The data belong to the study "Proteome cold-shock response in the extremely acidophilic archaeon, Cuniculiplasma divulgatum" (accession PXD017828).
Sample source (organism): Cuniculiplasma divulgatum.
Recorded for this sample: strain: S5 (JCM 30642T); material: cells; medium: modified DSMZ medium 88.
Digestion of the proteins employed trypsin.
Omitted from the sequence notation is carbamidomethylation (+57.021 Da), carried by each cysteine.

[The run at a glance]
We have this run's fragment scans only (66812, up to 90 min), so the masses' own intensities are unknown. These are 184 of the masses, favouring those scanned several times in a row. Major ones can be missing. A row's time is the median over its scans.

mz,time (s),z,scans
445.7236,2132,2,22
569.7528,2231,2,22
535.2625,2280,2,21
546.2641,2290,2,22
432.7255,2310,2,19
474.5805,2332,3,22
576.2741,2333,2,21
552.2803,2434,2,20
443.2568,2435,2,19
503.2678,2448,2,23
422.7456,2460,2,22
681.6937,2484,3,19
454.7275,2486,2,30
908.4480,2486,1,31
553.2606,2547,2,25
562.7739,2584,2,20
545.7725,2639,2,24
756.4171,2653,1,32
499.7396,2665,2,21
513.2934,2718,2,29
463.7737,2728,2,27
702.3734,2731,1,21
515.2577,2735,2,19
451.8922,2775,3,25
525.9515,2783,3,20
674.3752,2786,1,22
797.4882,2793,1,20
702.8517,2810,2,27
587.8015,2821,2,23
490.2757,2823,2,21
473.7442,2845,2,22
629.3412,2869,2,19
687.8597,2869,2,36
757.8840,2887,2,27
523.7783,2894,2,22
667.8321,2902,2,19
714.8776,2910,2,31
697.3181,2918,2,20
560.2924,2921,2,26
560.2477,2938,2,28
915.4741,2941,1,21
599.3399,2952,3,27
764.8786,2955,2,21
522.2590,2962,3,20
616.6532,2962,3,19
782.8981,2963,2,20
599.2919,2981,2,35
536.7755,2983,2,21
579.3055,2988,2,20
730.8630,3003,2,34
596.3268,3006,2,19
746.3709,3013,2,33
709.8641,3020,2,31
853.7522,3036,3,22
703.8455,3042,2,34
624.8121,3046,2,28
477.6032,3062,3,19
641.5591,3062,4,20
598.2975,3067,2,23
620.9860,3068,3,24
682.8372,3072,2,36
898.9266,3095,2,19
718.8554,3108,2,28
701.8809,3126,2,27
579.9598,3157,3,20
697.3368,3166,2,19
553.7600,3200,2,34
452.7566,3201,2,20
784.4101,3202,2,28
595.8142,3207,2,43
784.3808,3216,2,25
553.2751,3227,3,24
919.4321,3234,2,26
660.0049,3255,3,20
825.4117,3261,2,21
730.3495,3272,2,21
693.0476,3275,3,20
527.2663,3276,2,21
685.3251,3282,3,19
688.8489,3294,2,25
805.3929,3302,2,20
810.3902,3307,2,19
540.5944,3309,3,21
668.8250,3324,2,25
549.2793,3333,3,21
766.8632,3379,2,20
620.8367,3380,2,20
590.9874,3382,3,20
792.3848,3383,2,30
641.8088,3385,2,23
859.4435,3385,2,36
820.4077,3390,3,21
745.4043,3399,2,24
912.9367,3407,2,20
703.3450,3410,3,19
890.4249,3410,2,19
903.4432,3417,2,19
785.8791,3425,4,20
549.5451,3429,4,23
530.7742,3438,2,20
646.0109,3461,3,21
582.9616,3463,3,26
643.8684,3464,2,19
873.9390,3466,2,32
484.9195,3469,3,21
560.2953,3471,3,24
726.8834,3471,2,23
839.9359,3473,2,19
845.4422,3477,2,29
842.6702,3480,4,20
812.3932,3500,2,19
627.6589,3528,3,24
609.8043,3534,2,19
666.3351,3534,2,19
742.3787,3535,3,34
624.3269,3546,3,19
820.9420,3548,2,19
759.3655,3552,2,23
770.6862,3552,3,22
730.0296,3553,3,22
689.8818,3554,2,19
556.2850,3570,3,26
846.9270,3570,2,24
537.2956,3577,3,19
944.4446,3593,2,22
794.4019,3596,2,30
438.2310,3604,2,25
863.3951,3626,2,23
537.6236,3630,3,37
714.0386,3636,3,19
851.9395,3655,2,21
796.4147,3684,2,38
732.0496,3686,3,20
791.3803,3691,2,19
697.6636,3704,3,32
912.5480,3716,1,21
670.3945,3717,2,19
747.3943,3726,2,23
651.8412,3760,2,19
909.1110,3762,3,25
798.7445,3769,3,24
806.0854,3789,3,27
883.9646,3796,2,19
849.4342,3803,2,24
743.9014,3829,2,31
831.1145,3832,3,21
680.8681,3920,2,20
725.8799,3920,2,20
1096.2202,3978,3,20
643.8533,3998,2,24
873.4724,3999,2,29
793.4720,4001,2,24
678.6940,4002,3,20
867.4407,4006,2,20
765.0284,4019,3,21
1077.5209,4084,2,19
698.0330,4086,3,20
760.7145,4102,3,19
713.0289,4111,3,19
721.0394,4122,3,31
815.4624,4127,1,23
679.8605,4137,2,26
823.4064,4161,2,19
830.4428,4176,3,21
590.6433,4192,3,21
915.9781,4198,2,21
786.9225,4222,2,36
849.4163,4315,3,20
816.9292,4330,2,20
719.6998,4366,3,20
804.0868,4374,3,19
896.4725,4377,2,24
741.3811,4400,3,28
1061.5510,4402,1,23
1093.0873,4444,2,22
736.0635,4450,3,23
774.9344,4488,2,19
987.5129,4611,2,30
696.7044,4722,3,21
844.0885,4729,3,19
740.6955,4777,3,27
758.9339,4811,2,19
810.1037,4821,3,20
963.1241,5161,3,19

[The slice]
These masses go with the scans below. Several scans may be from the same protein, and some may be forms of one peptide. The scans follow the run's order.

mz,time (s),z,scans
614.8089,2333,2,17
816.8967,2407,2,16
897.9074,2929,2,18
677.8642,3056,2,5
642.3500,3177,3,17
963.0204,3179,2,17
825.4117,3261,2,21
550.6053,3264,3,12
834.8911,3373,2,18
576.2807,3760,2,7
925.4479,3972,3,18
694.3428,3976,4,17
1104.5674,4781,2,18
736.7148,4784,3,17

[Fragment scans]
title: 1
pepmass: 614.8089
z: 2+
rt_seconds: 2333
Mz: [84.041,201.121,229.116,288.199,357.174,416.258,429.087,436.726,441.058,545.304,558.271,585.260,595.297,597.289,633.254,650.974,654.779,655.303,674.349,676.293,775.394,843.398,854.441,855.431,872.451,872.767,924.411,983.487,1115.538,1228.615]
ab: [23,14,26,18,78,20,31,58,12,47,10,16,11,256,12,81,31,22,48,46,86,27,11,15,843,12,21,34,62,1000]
Ions assigned: {"y2": 288.20, "y3": 416.26, "y4": 545.30, "y5": 674.35, "y6": 775.39, "y7": 872.45, "y7^2+": 436.73, "y9": 1115.54, "y9^2+": 558.27, "b2": 229.12, "b3": 357.17, "y7-18": 854.44, "y7-17": 855.43, "y8-17": 983.49, "b8-17": 924.41, "a2": 201.12, "p": 1228.62}
Likeliest peptide: IDQPTEEQIR
Probability correct: 99%
Competing matches: -
Source protein: Adenosylhomocysteinase (ahcY, A0A1N5SY94)

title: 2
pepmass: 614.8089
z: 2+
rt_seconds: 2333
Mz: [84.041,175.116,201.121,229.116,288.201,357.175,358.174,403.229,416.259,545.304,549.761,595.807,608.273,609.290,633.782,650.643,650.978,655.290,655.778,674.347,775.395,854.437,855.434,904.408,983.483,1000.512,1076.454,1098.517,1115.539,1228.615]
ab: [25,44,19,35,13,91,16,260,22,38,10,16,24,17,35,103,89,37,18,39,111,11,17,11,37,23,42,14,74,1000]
The same precursor as scan 1 and at about the same time. Shared peaks include scan 1's b2, b3, y2, y3, y4, y5, y6 and y9.
Ions assigned: {"y1": 175.12, "y2": 288.20, "y3": 416.26, "y4": 545.30, "y5": 674.35, "y6": 775.40, "y8": 1000.51, "y9": 1115.54, "b2": 229.12, "b3": 357.18, "y7-18": 854.44, "y7-17": 855.43, "y8-17": 983.48, "y9-17": 1098.52, "y9-17^2+": 549.76, "a2": 201.12, "p": 1228.62}
Likeliest peptide: IDQPTEEQIR
Probability correct: 99%
Competing matches: -
Source protein: Adenosylhomocysteinase (ahcY, A0A1N5SY94)

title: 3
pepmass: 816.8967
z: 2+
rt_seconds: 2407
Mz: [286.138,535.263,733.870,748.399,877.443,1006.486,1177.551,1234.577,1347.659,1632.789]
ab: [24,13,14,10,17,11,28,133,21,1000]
Ions assigned: {"y7": 748.40, "y8": 877.44, "y9": 1006.49, "y11": 1177.55, "y12": 1234.58, "y13": 1347.66, "b3": 286.14, "p": 1632.79}
Likeliest peptide: EGVIGGNEETTTGVNR
Probability correct: 90%
Competing matches: -
Source protein: Adenosylhomocysteinase (ahcY, A0A1N5SY94)

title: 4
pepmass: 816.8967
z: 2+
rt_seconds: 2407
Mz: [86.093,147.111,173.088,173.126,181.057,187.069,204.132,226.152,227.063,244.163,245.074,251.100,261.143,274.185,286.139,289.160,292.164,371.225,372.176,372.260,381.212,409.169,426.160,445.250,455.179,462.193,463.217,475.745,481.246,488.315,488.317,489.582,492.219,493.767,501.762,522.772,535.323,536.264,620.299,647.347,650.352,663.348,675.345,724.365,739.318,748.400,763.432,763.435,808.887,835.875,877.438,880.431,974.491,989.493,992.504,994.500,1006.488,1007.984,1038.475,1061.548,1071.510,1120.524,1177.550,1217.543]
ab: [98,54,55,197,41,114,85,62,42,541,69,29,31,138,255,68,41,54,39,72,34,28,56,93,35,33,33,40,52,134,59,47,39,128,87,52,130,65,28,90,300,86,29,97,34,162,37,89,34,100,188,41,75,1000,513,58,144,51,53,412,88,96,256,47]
Same precursor as scan 3 and at about the same time. The peaks in common include that scan's b3, y7, y8, y9 and y11.
Ions assigned: {"y2": 289.16, "y4": 445.25, "y6": 647.35, "y7": 748.40, "y8": 877.44, "y9": 1006.49, "y10": 1120.52, "y11": 1177.55, "b2": 187.07, "b3": 286.14, "y12-17": 1217.54, "b4-18": 381.21, "b8-17": 739.32}
Likeliest peptide: EGVIGGNEETTTGVNR
Probability correct: 99%
Competing matches: -
Source protein: Adenosylhomocysteinase (ahcY, A0A1N5SY94)

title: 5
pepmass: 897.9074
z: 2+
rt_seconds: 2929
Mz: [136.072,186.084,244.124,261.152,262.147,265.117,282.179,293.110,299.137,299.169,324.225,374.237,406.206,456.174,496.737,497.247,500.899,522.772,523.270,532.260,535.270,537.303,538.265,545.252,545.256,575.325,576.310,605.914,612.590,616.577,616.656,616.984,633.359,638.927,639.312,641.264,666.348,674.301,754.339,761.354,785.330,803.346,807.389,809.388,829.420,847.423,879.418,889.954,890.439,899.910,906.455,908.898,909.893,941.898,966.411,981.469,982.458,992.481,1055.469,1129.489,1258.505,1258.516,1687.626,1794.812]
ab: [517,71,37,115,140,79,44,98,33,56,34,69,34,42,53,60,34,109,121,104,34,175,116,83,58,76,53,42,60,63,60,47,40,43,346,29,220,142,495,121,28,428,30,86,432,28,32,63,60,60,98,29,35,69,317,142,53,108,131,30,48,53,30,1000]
Ions assigned: {"y2": 261.15, "y3": 374.24, "y4": 537.30, "y5": 666.35, "y6": 829.42, "y7": 992.48, "y7^2+": 496.74, "b5": 545.26, "b6": 674.30, "b7": 803.35, "b8": 966.41, "b9": 1129.49, "b10": 1258.52, "b7-18": 785.33, "p": 1794.81, "internal EYY": 456.17}
Likeliest peptide: KGETEEEYYEYLNK
Probability correct: 99%
Competing matches: -
Source protein: Adenosylhomocysteinase (ahcY, A0A1N5SY94)

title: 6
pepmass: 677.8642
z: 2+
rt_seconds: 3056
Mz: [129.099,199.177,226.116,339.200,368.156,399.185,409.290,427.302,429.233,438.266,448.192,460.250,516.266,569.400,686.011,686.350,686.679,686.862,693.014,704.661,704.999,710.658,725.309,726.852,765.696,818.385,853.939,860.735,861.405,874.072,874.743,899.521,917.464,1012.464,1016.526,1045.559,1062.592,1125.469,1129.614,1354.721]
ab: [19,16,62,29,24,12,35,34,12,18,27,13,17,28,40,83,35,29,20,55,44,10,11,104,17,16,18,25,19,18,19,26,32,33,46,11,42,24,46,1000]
Ions assigned: {"y8": 818.39, "y9": 917.46, "y10": 1016.53, "y11": 1129.61, "b2": 226.12, "b3": 339.20, "b4": 438.27, "p": 1354.72}
Likeliest peptide: PQIVVDDGGDLVK
Probability correct: 75%
Competing matches: something else [25%]
Source protein: Adenosylhomocysteinase (ahcY, A0A1N5SY94), if the peptide is right

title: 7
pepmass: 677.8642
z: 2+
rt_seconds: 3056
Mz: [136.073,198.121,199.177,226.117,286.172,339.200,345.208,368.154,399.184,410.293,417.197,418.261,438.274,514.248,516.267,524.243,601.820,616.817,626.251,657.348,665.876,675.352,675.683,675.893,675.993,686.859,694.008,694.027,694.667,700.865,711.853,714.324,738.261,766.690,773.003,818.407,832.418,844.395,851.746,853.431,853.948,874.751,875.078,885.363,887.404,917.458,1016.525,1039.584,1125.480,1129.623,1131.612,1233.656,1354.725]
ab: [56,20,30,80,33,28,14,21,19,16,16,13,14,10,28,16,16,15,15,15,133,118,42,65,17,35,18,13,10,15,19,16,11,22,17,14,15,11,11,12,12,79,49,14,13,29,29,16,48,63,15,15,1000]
Ions assigned: {"y9": 917.46, "y10": 1016.53, "y11": 1129.62, "b2": 226.12, "b3": 339.20, "b4": 438.27, "a2": 198.12, "p": 1354.73}
Likeliest peptide: PQIVVDDGGDLVK
Probability correct: 40%
Competing matches: something else [60%]
Source protein: Adenosylhomocysteinase (ahcY, A0A1N5SY94), if the peptide is right

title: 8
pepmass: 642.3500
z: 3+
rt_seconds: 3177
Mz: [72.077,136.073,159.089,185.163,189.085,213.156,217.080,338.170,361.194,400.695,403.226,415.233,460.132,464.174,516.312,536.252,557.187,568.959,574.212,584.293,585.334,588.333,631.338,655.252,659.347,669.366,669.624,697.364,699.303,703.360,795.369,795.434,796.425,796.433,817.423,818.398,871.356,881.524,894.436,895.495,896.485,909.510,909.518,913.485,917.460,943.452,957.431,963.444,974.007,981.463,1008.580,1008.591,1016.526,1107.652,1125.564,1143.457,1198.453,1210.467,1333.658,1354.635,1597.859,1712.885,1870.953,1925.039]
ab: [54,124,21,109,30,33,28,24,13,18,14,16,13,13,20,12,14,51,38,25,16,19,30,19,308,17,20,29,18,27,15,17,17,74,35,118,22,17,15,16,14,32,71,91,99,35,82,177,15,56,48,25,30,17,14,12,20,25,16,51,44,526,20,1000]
Ions assigned: {"y6": 588.33, "y7": 703.36, "y8": 818.40, "y9": 917.46, "y10": 1016.53, "y15": 1597.86, "y16": 1712.89, "y17^2+": 913.49, "b2": 213.16, "b7": 796.43, "b8": 909.52, "b9": 1008.58, "b10": 1107.65, "b12^2+": 669.37, "y8-18^2+": 400.70, "a2": 185.16, "a8": 881.52, "p": 1925.04}
Likeliest peptide: VIDSRPQIVVDDGGDLVK
Probability correct: 99%
Competing matches: -
Source protein: Adenosylhomocysteinase (ahcY, A0A1N5SY94)

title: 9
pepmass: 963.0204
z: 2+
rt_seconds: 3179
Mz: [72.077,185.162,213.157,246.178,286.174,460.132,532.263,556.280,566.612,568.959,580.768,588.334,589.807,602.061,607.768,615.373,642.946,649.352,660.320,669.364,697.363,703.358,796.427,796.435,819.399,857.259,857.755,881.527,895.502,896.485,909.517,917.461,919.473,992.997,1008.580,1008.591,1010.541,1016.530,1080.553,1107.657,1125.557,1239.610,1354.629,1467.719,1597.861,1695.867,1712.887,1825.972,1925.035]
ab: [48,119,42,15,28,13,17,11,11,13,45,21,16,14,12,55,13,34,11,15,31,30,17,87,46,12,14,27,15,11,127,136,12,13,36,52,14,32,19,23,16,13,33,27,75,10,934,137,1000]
The same neutral mass as scan 8, at another charge and at about the same time. Shared peaks include that scan's b10, b12^2+, y6, y7, y9, y10, y15 and y16.
Ions assigned: {"y6": 588.33, "y7": 703.36, "y9": 917.46, "y10": 1016.53, "y15": 1597.86, "y16": 1712.89, "y17": 1825.97, "b7": 796.44, "b8": 909.52, "b9": 1008.58, "b10": 1107.66, "b12^2+": 669.36, "y16-17": 1695.87, "a8": 881.53, "p": 1925.04}
Likeliest peptide: VIDSRPQIVVDDGGDLVK
Probability correct: 99%
Competing matches: -
Source protein: Adenosylhomocysteinase (ahcY, A0A1N5SY94)

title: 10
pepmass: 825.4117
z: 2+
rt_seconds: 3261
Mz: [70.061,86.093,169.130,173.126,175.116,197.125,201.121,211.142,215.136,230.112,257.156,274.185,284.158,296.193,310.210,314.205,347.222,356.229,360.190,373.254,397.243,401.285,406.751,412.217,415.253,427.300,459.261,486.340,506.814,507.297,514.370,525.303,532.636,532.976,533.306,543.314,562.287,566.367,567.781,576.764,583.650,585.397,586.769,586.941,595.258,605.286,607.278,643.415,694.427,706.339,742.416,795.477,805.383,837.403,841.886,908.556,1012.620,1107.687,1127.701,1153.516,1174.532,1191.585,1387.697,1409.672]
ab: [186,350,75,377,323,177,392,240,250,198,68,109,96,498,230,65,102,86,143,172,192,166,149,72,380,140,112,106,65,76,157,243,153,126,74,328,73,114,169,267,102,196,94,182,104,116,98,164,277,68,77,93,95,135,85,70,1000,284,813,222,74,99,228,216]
Ions assigned: {"y1": 175.12, "y10": 1191.59, "y12": 1387.70, "b3": 360.19, "b4": 459.26, "y10-17": 1174.53}
Likeliest peptide: VYPVPYEVDQDVAR
Probability correct: 90%
Competing matches: -
Source protein: Adenosylhomocysteinase (ahcY, A0A1N5SY94)

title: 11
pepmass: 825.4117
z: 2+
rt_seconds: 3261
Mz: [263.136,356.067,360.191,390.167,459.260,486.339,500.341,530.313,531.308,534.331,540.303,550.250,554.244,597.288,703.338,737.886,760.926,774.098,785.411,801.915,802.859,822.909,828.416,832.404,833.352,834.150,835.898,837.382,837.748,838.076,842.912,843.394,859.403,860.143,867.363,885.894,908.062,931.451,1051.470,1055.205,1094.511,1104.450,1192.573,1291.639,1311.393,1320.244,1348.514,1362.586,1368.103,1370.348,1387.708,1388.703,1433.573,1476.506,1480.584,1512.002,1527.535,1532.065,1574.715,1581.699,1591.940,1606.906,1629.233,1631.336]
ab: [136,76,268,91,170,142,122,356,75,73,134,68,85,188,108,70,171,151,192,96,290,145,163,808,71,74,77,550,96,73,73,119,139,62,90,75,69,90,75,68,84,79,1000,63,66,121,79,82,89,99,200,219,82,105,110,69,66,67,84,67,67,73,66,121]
Ions assigned: {"y6": 703.34, "y8": 931.45, "y9": 1094.51, "b2": 263.14, "b3": 360.19, "b4": 459.26}
Likeliest peptide: VYPVPYEVDQDVAR
Probability correct: 90%
Competing matches: -
Source protein: Adenosylhomocysteinase (ahcY, A0A1N5SY94)

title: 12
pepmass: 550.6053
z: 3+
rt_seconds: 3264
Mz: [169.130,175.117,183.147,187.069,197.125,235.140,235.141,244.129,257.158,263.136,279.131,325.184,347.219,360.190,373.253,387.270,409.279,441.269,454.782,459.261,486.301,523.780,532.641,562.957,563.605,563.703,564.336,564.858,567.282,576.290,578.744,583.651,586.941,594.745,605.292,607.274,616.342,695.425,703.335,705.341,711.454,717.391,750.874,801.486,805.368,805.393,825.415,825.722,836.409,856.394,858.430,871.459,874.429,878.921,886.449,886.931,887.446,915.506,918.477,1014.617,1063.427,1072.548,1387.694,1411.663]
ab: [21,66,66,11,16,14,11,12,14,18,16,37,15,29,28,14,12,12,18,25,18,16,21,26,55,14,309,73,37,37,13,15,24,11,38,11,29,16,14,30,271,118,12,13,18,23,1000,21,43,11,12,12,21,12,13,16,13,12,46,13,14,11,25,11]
The same neutral mass as scan 10, in a different charge state and at about the same time. The peaks in common include that scan's b3, b4, y1 and y12.
Ions assigned: {"y1": 175.12, "y6": 703.34, "y12": 1387.69, "b2": 263.14, "b3": 360.19, "b4": 459.26, "a2": 235.14}
Likeliest peptide: VYPVPYEVDQDVAR
Probability correct: 90%
Competing matches: -
Source protein: Adenosylhomocysteinase (ahcY, A0A1N5SY94)

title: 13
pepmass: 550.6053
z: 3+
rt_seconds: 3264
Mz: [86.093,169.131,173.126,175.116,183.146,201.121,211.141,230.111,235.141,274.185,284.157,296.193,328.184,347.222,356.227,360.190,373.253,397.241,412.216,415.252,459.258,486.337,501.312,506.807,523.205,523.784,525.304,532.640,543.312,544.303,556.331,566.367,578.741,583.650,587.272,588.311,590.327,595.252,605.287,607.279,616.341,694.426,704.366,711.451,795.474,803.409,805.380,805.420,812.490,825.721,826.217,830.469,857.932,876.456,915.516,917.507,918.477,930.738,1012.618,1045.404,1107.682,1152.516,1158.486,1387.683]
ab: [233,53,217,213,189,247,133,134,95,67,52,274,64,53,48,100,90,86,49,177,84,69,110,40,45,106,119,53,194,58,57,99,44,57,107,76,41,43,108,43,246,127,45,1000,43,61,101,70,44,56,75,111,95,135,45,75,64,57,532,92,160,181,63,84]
Same precursor as scan 12 and at about the same time. Shared peaks include scan 12's b3, b4, y1 and y12.
Ions assigned: {"y1": 175.12, "y5": 588.31, "y12": 1387.68, "b3": 360.19, "b4": 459.26, "y10-18^2+": 587.27, "a2": 235.14}
Likeliest peptide: VYPVPYEVDQDVAR
Probability correct: 90%
Competing matches: -
Source protein: Adenosylhomocysteinase (ahcY, A0A1N5SY94)

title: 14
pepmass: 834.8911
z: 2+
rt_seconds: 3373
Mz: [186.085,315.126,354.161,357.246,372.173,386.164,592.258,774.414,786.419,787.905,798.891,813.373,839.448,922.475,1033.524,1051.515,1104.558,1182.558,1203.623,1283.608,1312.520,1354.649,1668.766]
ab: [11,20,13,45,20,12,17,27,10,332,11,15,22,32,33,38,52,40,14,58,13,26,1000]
Ions assigned: {"y3": 357.25, "y8": 922.48, "y9": 1051.52, "y10": 1182.56, "y11": 1283.61, "y12": 1354.65, "b2": 186.09, "b3": 315.13, "b4": 386.16, "b12": 1312.52, "p": 1668.77}
Likeliest peptide: ANEATMEGYDVMPIK
Probability correct: 90%
Competing matches: -
Source protein: Adenosylhomocysteinase (ahcY, A0A1N5SY94)

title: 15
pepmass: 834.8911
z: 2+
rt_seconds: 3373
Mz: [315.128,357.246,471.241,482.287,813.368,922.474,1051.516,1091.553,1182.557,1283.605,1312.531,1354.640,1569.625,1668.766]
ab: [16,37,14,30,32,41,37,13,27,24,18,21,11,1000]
Same precursor as scan 14 and at about the same time. The peaks in common include that scan's b3, b12, y8, y9, y10, y11 and y12.
Ions assigned: {"y8": 922.47, "y9": 1051.52, "y10": 1182.56, "y11": 1283.61, "y12": 1354.64, "b3": 315.13, "b12": 1312.53, "p": 1668.77}
Likeliest peptide: ANEATMEGYDVMPIK
Probability correct: 90%
Competing matches: -
Source protein: Adenosylhomocysteinase (ahcY, A0A1N5SY94)

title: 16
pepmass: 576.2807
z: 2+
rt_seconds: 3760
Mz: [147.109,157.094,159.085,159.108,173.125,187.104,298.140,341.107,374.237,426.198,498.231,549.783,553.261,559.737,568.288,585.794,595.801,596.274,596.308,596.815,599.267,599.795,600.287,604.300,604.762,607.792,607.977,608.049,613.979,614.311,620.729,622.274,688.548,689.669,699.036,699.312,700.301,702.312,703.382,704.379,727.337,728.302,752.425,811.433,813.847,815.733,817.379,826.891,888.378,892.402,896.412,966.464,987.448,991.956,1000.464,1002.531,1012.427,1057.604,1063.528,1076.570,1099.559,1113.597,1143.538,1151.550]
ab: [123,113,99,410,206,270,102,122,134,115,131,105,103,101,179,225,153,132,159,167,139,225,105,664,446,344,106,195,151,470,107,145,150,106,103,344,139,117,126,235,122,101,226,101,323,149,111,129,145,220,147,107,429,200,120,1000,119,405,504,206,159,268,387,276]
Ions assigned: no ion series assigned
Likeliest peptide: unknown

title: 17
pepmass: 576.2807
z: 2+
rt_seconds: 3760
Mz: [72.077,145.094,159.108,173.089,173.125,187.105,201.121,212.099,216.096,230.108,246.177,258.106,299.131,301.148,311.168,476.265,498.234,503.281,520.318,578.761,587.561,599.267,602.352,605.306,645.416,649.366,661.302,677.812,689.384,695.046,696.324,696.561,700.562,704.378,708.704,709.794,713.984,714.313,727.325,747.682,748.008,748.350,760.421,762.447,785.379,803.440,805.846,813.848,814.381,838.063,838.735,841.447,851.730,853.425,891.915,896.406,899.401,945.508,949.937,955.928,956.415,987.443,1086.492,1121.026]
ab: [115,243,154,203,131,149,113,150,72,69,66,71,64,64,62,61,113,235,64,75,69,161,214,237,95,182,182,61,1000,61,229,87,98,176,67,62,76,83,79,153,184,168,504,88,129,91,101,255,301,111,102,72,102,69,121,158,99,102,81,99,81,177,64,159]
Ions assigned: {"b2": 187.11, "b7": 748.35}
Likeliest peptide: SVVDFEALSNA
Probability correct: 35%
Competing matches: something else [65%]
Source protein: Adenosylhomocysteinase (ahcY, A0A1N5SY94), if the peptide is right

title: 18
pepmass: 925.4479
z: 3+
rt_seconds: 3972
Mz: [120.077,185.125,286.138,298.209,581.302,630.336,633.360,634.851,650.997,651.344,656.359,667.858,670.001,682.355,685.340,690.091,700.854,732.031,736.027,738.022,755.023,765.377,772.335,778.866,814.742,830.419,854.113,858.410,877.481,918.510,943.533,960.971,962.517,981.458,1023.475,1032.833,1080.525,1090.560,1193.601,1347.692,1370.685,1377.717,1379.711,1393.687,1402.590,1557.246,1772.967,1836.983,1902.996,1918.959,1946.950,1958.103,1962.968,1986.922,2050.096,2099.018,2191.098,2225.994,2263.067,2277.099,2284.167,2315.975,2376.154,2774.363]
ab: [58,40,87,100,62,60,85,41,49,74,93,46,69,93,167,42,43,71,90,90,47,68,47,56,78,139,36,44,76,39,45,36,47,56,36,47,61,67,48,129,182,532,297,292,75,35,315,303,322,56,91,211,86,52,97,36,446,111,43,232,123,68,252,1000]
Ions assigned: {"y20": 2263.07, "y21": 2376.15, "y22^3+": 830.42, "b3": 286.14, "b20^2+": 1090.56, "y10-18^2+": 581.30, "b18-18^2+": 960.97, "p": 2774.36}
Likeliest peptide: DGIILSNAGHFNNEIDLDKLETMSK
Probability correct: 60%
Competing matches: something else [40%]
Source protein: Adenosylhomocysteinase (ahcY, A0A1N5SY94), if the peptide is right

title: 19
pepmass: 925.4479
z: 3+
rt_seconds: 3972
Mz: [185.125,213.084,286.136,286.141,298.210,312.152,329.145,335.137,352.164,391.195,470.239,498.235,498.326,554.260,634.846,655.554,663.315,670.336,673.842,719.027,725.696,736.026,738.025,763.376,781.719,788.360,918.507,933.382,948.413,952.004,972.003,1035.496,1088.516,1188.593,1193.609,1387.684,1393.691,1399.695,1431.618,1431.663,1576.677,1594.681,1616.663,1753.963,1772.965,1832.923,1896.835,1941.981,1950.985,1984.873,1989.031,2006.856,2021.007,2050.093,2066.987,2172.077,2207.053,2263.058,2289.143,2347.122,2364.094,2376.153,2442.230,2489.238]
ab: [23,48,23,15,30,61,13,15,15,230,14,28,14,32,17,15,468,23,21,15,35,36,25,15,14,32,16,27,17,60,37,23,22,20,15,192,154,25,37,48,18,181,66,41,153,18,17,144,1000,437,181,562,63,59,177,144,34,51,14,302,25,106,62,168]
Ions assigned: {"y19^2+": 1088.52, "y20": 2263.06, "y21": 2376.15, "y21^2+": 1188.59, "y22": 2489.24, "b3": 286.14, "b19": 2066.99, "p^2+": 1387.68}
Likeliest peptide: DGIILSNAGHFNNEIDLDKLETMSK
Probability correct: 60%
Competing matches: something else [40%]
Source protein: Adenosylhomocysteinase (ahcY, A0A1N5SY94), if the peptide is right

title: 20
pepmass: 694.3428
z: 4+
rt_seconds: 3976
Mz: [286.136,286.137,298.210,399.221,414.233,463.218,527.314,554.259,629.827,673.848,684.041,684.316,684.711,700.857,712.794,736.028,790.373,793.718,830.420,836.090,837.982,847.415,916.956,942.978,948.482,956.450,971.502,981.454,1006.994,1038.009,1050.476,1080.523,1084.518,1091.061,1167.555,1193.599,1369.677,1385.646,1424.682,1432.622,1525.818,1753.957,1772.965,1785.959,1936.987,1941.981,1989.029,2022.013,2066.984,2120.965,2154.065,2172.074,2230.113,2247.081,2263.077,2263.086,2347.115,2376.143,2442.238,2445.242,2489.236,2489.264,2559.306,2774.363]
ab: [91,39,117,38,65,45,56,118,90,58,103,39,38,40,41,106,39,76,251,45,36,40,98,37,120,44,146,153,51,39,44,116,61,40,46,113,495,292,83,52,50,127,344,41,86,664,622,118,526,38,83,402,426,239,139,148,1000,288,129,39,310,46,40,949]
Ions assigned: {"y20": 2263.08, "y21": 2376.14, "y22": 2489.24, "y22^3+": 830.42, "b3": 286.14, "b4": 399.22, "b19": 2066.98, "p": 2774.36}
Likeliest peptide: DGIILSNAGHFNNEIDLDKLETMSK
Probability correct: 60%
Competing matches: something else [40%]
Source protein: Adenosylhomocysteinase (ahcY, A0A1N5SY94), if the peptide is right

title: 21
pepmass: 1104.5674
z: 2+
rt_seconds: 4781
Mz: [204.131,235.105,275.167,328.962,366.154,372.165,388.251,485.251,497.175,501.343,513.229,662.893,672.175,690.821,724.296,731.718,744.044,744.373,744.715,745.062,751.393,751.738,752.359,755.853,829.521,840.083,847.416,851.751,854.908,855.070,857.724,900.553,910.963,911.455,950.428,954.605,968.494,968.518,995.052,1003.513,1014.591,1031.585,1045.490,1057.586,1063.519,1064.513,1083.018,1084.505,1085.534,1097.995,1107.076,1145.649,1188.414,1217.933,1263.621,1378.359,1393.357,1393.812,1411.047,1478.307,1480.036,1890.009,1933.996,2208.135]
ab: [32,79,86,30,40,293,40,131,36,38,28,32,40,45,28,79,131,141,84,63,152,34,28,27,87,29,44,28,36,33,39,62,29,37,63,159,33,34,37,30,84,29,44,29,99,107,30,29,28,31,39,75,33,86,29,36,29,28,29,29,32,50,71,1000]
Ions assigned: {"y2": 204.13, "y3": 275.17, "y4": 388.25, "y5": 501.34, "y8": 829.52, "y9": 900.55, "y10": 1014.59, "y11": 1145.65, "b10": 950.43, "b11": 1063.52, "b19": 1934.00, "b11-18": 1045.49, "p": 2208.14, "b11 isotope": 1064.51}
Likeliest peptide: YGTGQSALDGIMNATNILIAGK
Probability correct: 90%
Competing matches: -
Source protein: Adenosylhomocysteinase (ahcY, A0A1N5SY94)

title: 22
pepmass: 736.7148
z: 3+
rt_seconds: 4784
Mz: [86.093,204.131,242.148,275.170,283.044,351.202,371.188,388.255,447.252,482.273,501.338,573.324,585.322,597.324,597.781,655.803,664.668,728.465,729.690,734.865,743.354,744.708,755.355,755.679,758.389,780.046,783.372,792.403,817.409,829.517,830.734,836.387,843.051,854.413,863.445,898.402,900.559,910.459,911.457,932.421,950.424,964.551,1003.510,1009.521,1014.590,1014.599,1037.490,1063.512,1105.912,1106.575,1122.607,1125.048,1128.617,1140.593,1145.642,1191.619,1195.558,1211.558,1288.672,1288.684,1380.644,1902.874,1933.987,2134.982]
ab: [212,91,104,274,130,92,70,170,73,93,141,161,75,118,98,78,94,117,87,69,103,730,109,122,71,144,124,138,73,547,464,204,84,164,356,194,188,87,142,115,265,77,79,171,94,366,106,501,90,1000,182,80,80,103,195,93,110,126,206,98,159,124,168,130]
The same neutral mass as scan 21, at another charge and at about the same time. The peaks in common include scan 21's y2, y3, y4, y5, y8, y9, y10 and y11.
Ions assigned: {"y2": 204.13, "y3": 275.17, "y4": 388.26, "y5": 501.34, "y7": 728.47, "y8": 829.52, "y9": 900.56, "y10": 1014.59, "y11": 1145.64, "y11^2+": 573.32, "b10": 950.42, "b11": 1063.51, "b19": 1933.99, "y11-17": 1128.62, "b10-18": 932.42}
Likeliest peptide: YGTGQSALDGIMNATNILIAGK
Probability correct: 90%
Competing matches: -
Source protein: Adenosylhomocysteinase (ahcY, A0A1N5SY94)

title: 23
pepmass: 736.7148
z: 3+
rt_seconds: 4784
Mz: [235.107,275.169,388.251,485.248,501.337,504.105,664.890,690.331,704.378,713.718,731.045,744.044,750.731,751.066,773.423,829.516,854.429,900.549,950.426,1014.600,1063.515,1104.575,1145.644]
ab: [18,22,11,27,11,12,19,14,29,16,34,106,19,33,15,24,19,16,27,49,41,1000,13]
Same precursor as scan 22 and at about the same time. Recurring here: scan 22's b11, y3, y4, y5, y8, y9, y10 and y11.
Ions assigned: {"y3": 275.17, "y4": 388.25, "y5": 501.34, "y8": 829.52, "y9": 900.55, "y10": 1014.60, "y11": 1145.64, "b10": 950.43, "b11": 1063.52, "p-17^3+": 731.05, "p^2+": 1104.58}
Likeliest peptide: YGTGQSALDGIMNATNILIAGK
Probability correct: 90%
Competing matches: -
Source protein: Adenosylhomocysteinase (ahcY, A0A1N5SY94)

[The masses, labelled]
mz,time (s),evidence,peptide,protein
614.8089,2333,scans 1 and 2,IDQPTEEQIR,ahcY
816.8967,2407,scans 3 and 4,EGVIGGNEETTTGVNR,ahcY
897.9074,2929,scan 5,KGETEEEYYEYLNK,ahcY
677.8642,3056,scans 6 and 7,PQIVVDDGGDLVK (uncertain),"ahcY, if the peptide is right"
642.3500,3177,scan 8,VIDSRPQIVVDDGGDLVK,ahcY
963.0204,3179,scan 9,VIDSRPQIVVDDGGDLVK,ahcY
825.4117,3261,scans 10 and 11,VYPVPYEVDQDVAR,ahcY
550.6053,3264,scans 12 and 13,VYPVPYEVDQDVAR,ahcY
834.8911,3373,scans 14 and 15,ANEATMEGYDVMPIK,ahcY
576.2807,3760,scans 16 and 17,SVVDFEALSNA (only a guess),"ahcY, if the peptide is right"
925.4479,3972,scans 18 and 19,DGIILSNAGHFNNEIDLDKLETMSK (uncertain),"ahcY, if the peptide is right"
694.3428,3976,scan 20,DGIILSNAGHFNNEIDLDKLETMSK (uncertain),"ahcY, if the peptide is right"
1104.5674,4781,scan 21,YGTGQSALDGIMNATNILIAGK,ahcY
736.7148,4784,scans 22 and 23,YGTGQSALDGIMNATNILIAGK,ahcY

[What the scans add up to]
- Scans 1, 2, 3, 4, 5, 8, 9, 10, 11, 12, 13, 14, 15, 21, 22 and 23: 7 peptides of Adenosylhomocysteinase (ahcY, A0A1N5SY94). These scans cover residues 93-124, 135-150, 180-201, 236-250, 370-383 and 393-402 of its 411 residues. Scans 6, 7, 17, 18, 19 and 20 may belong here too.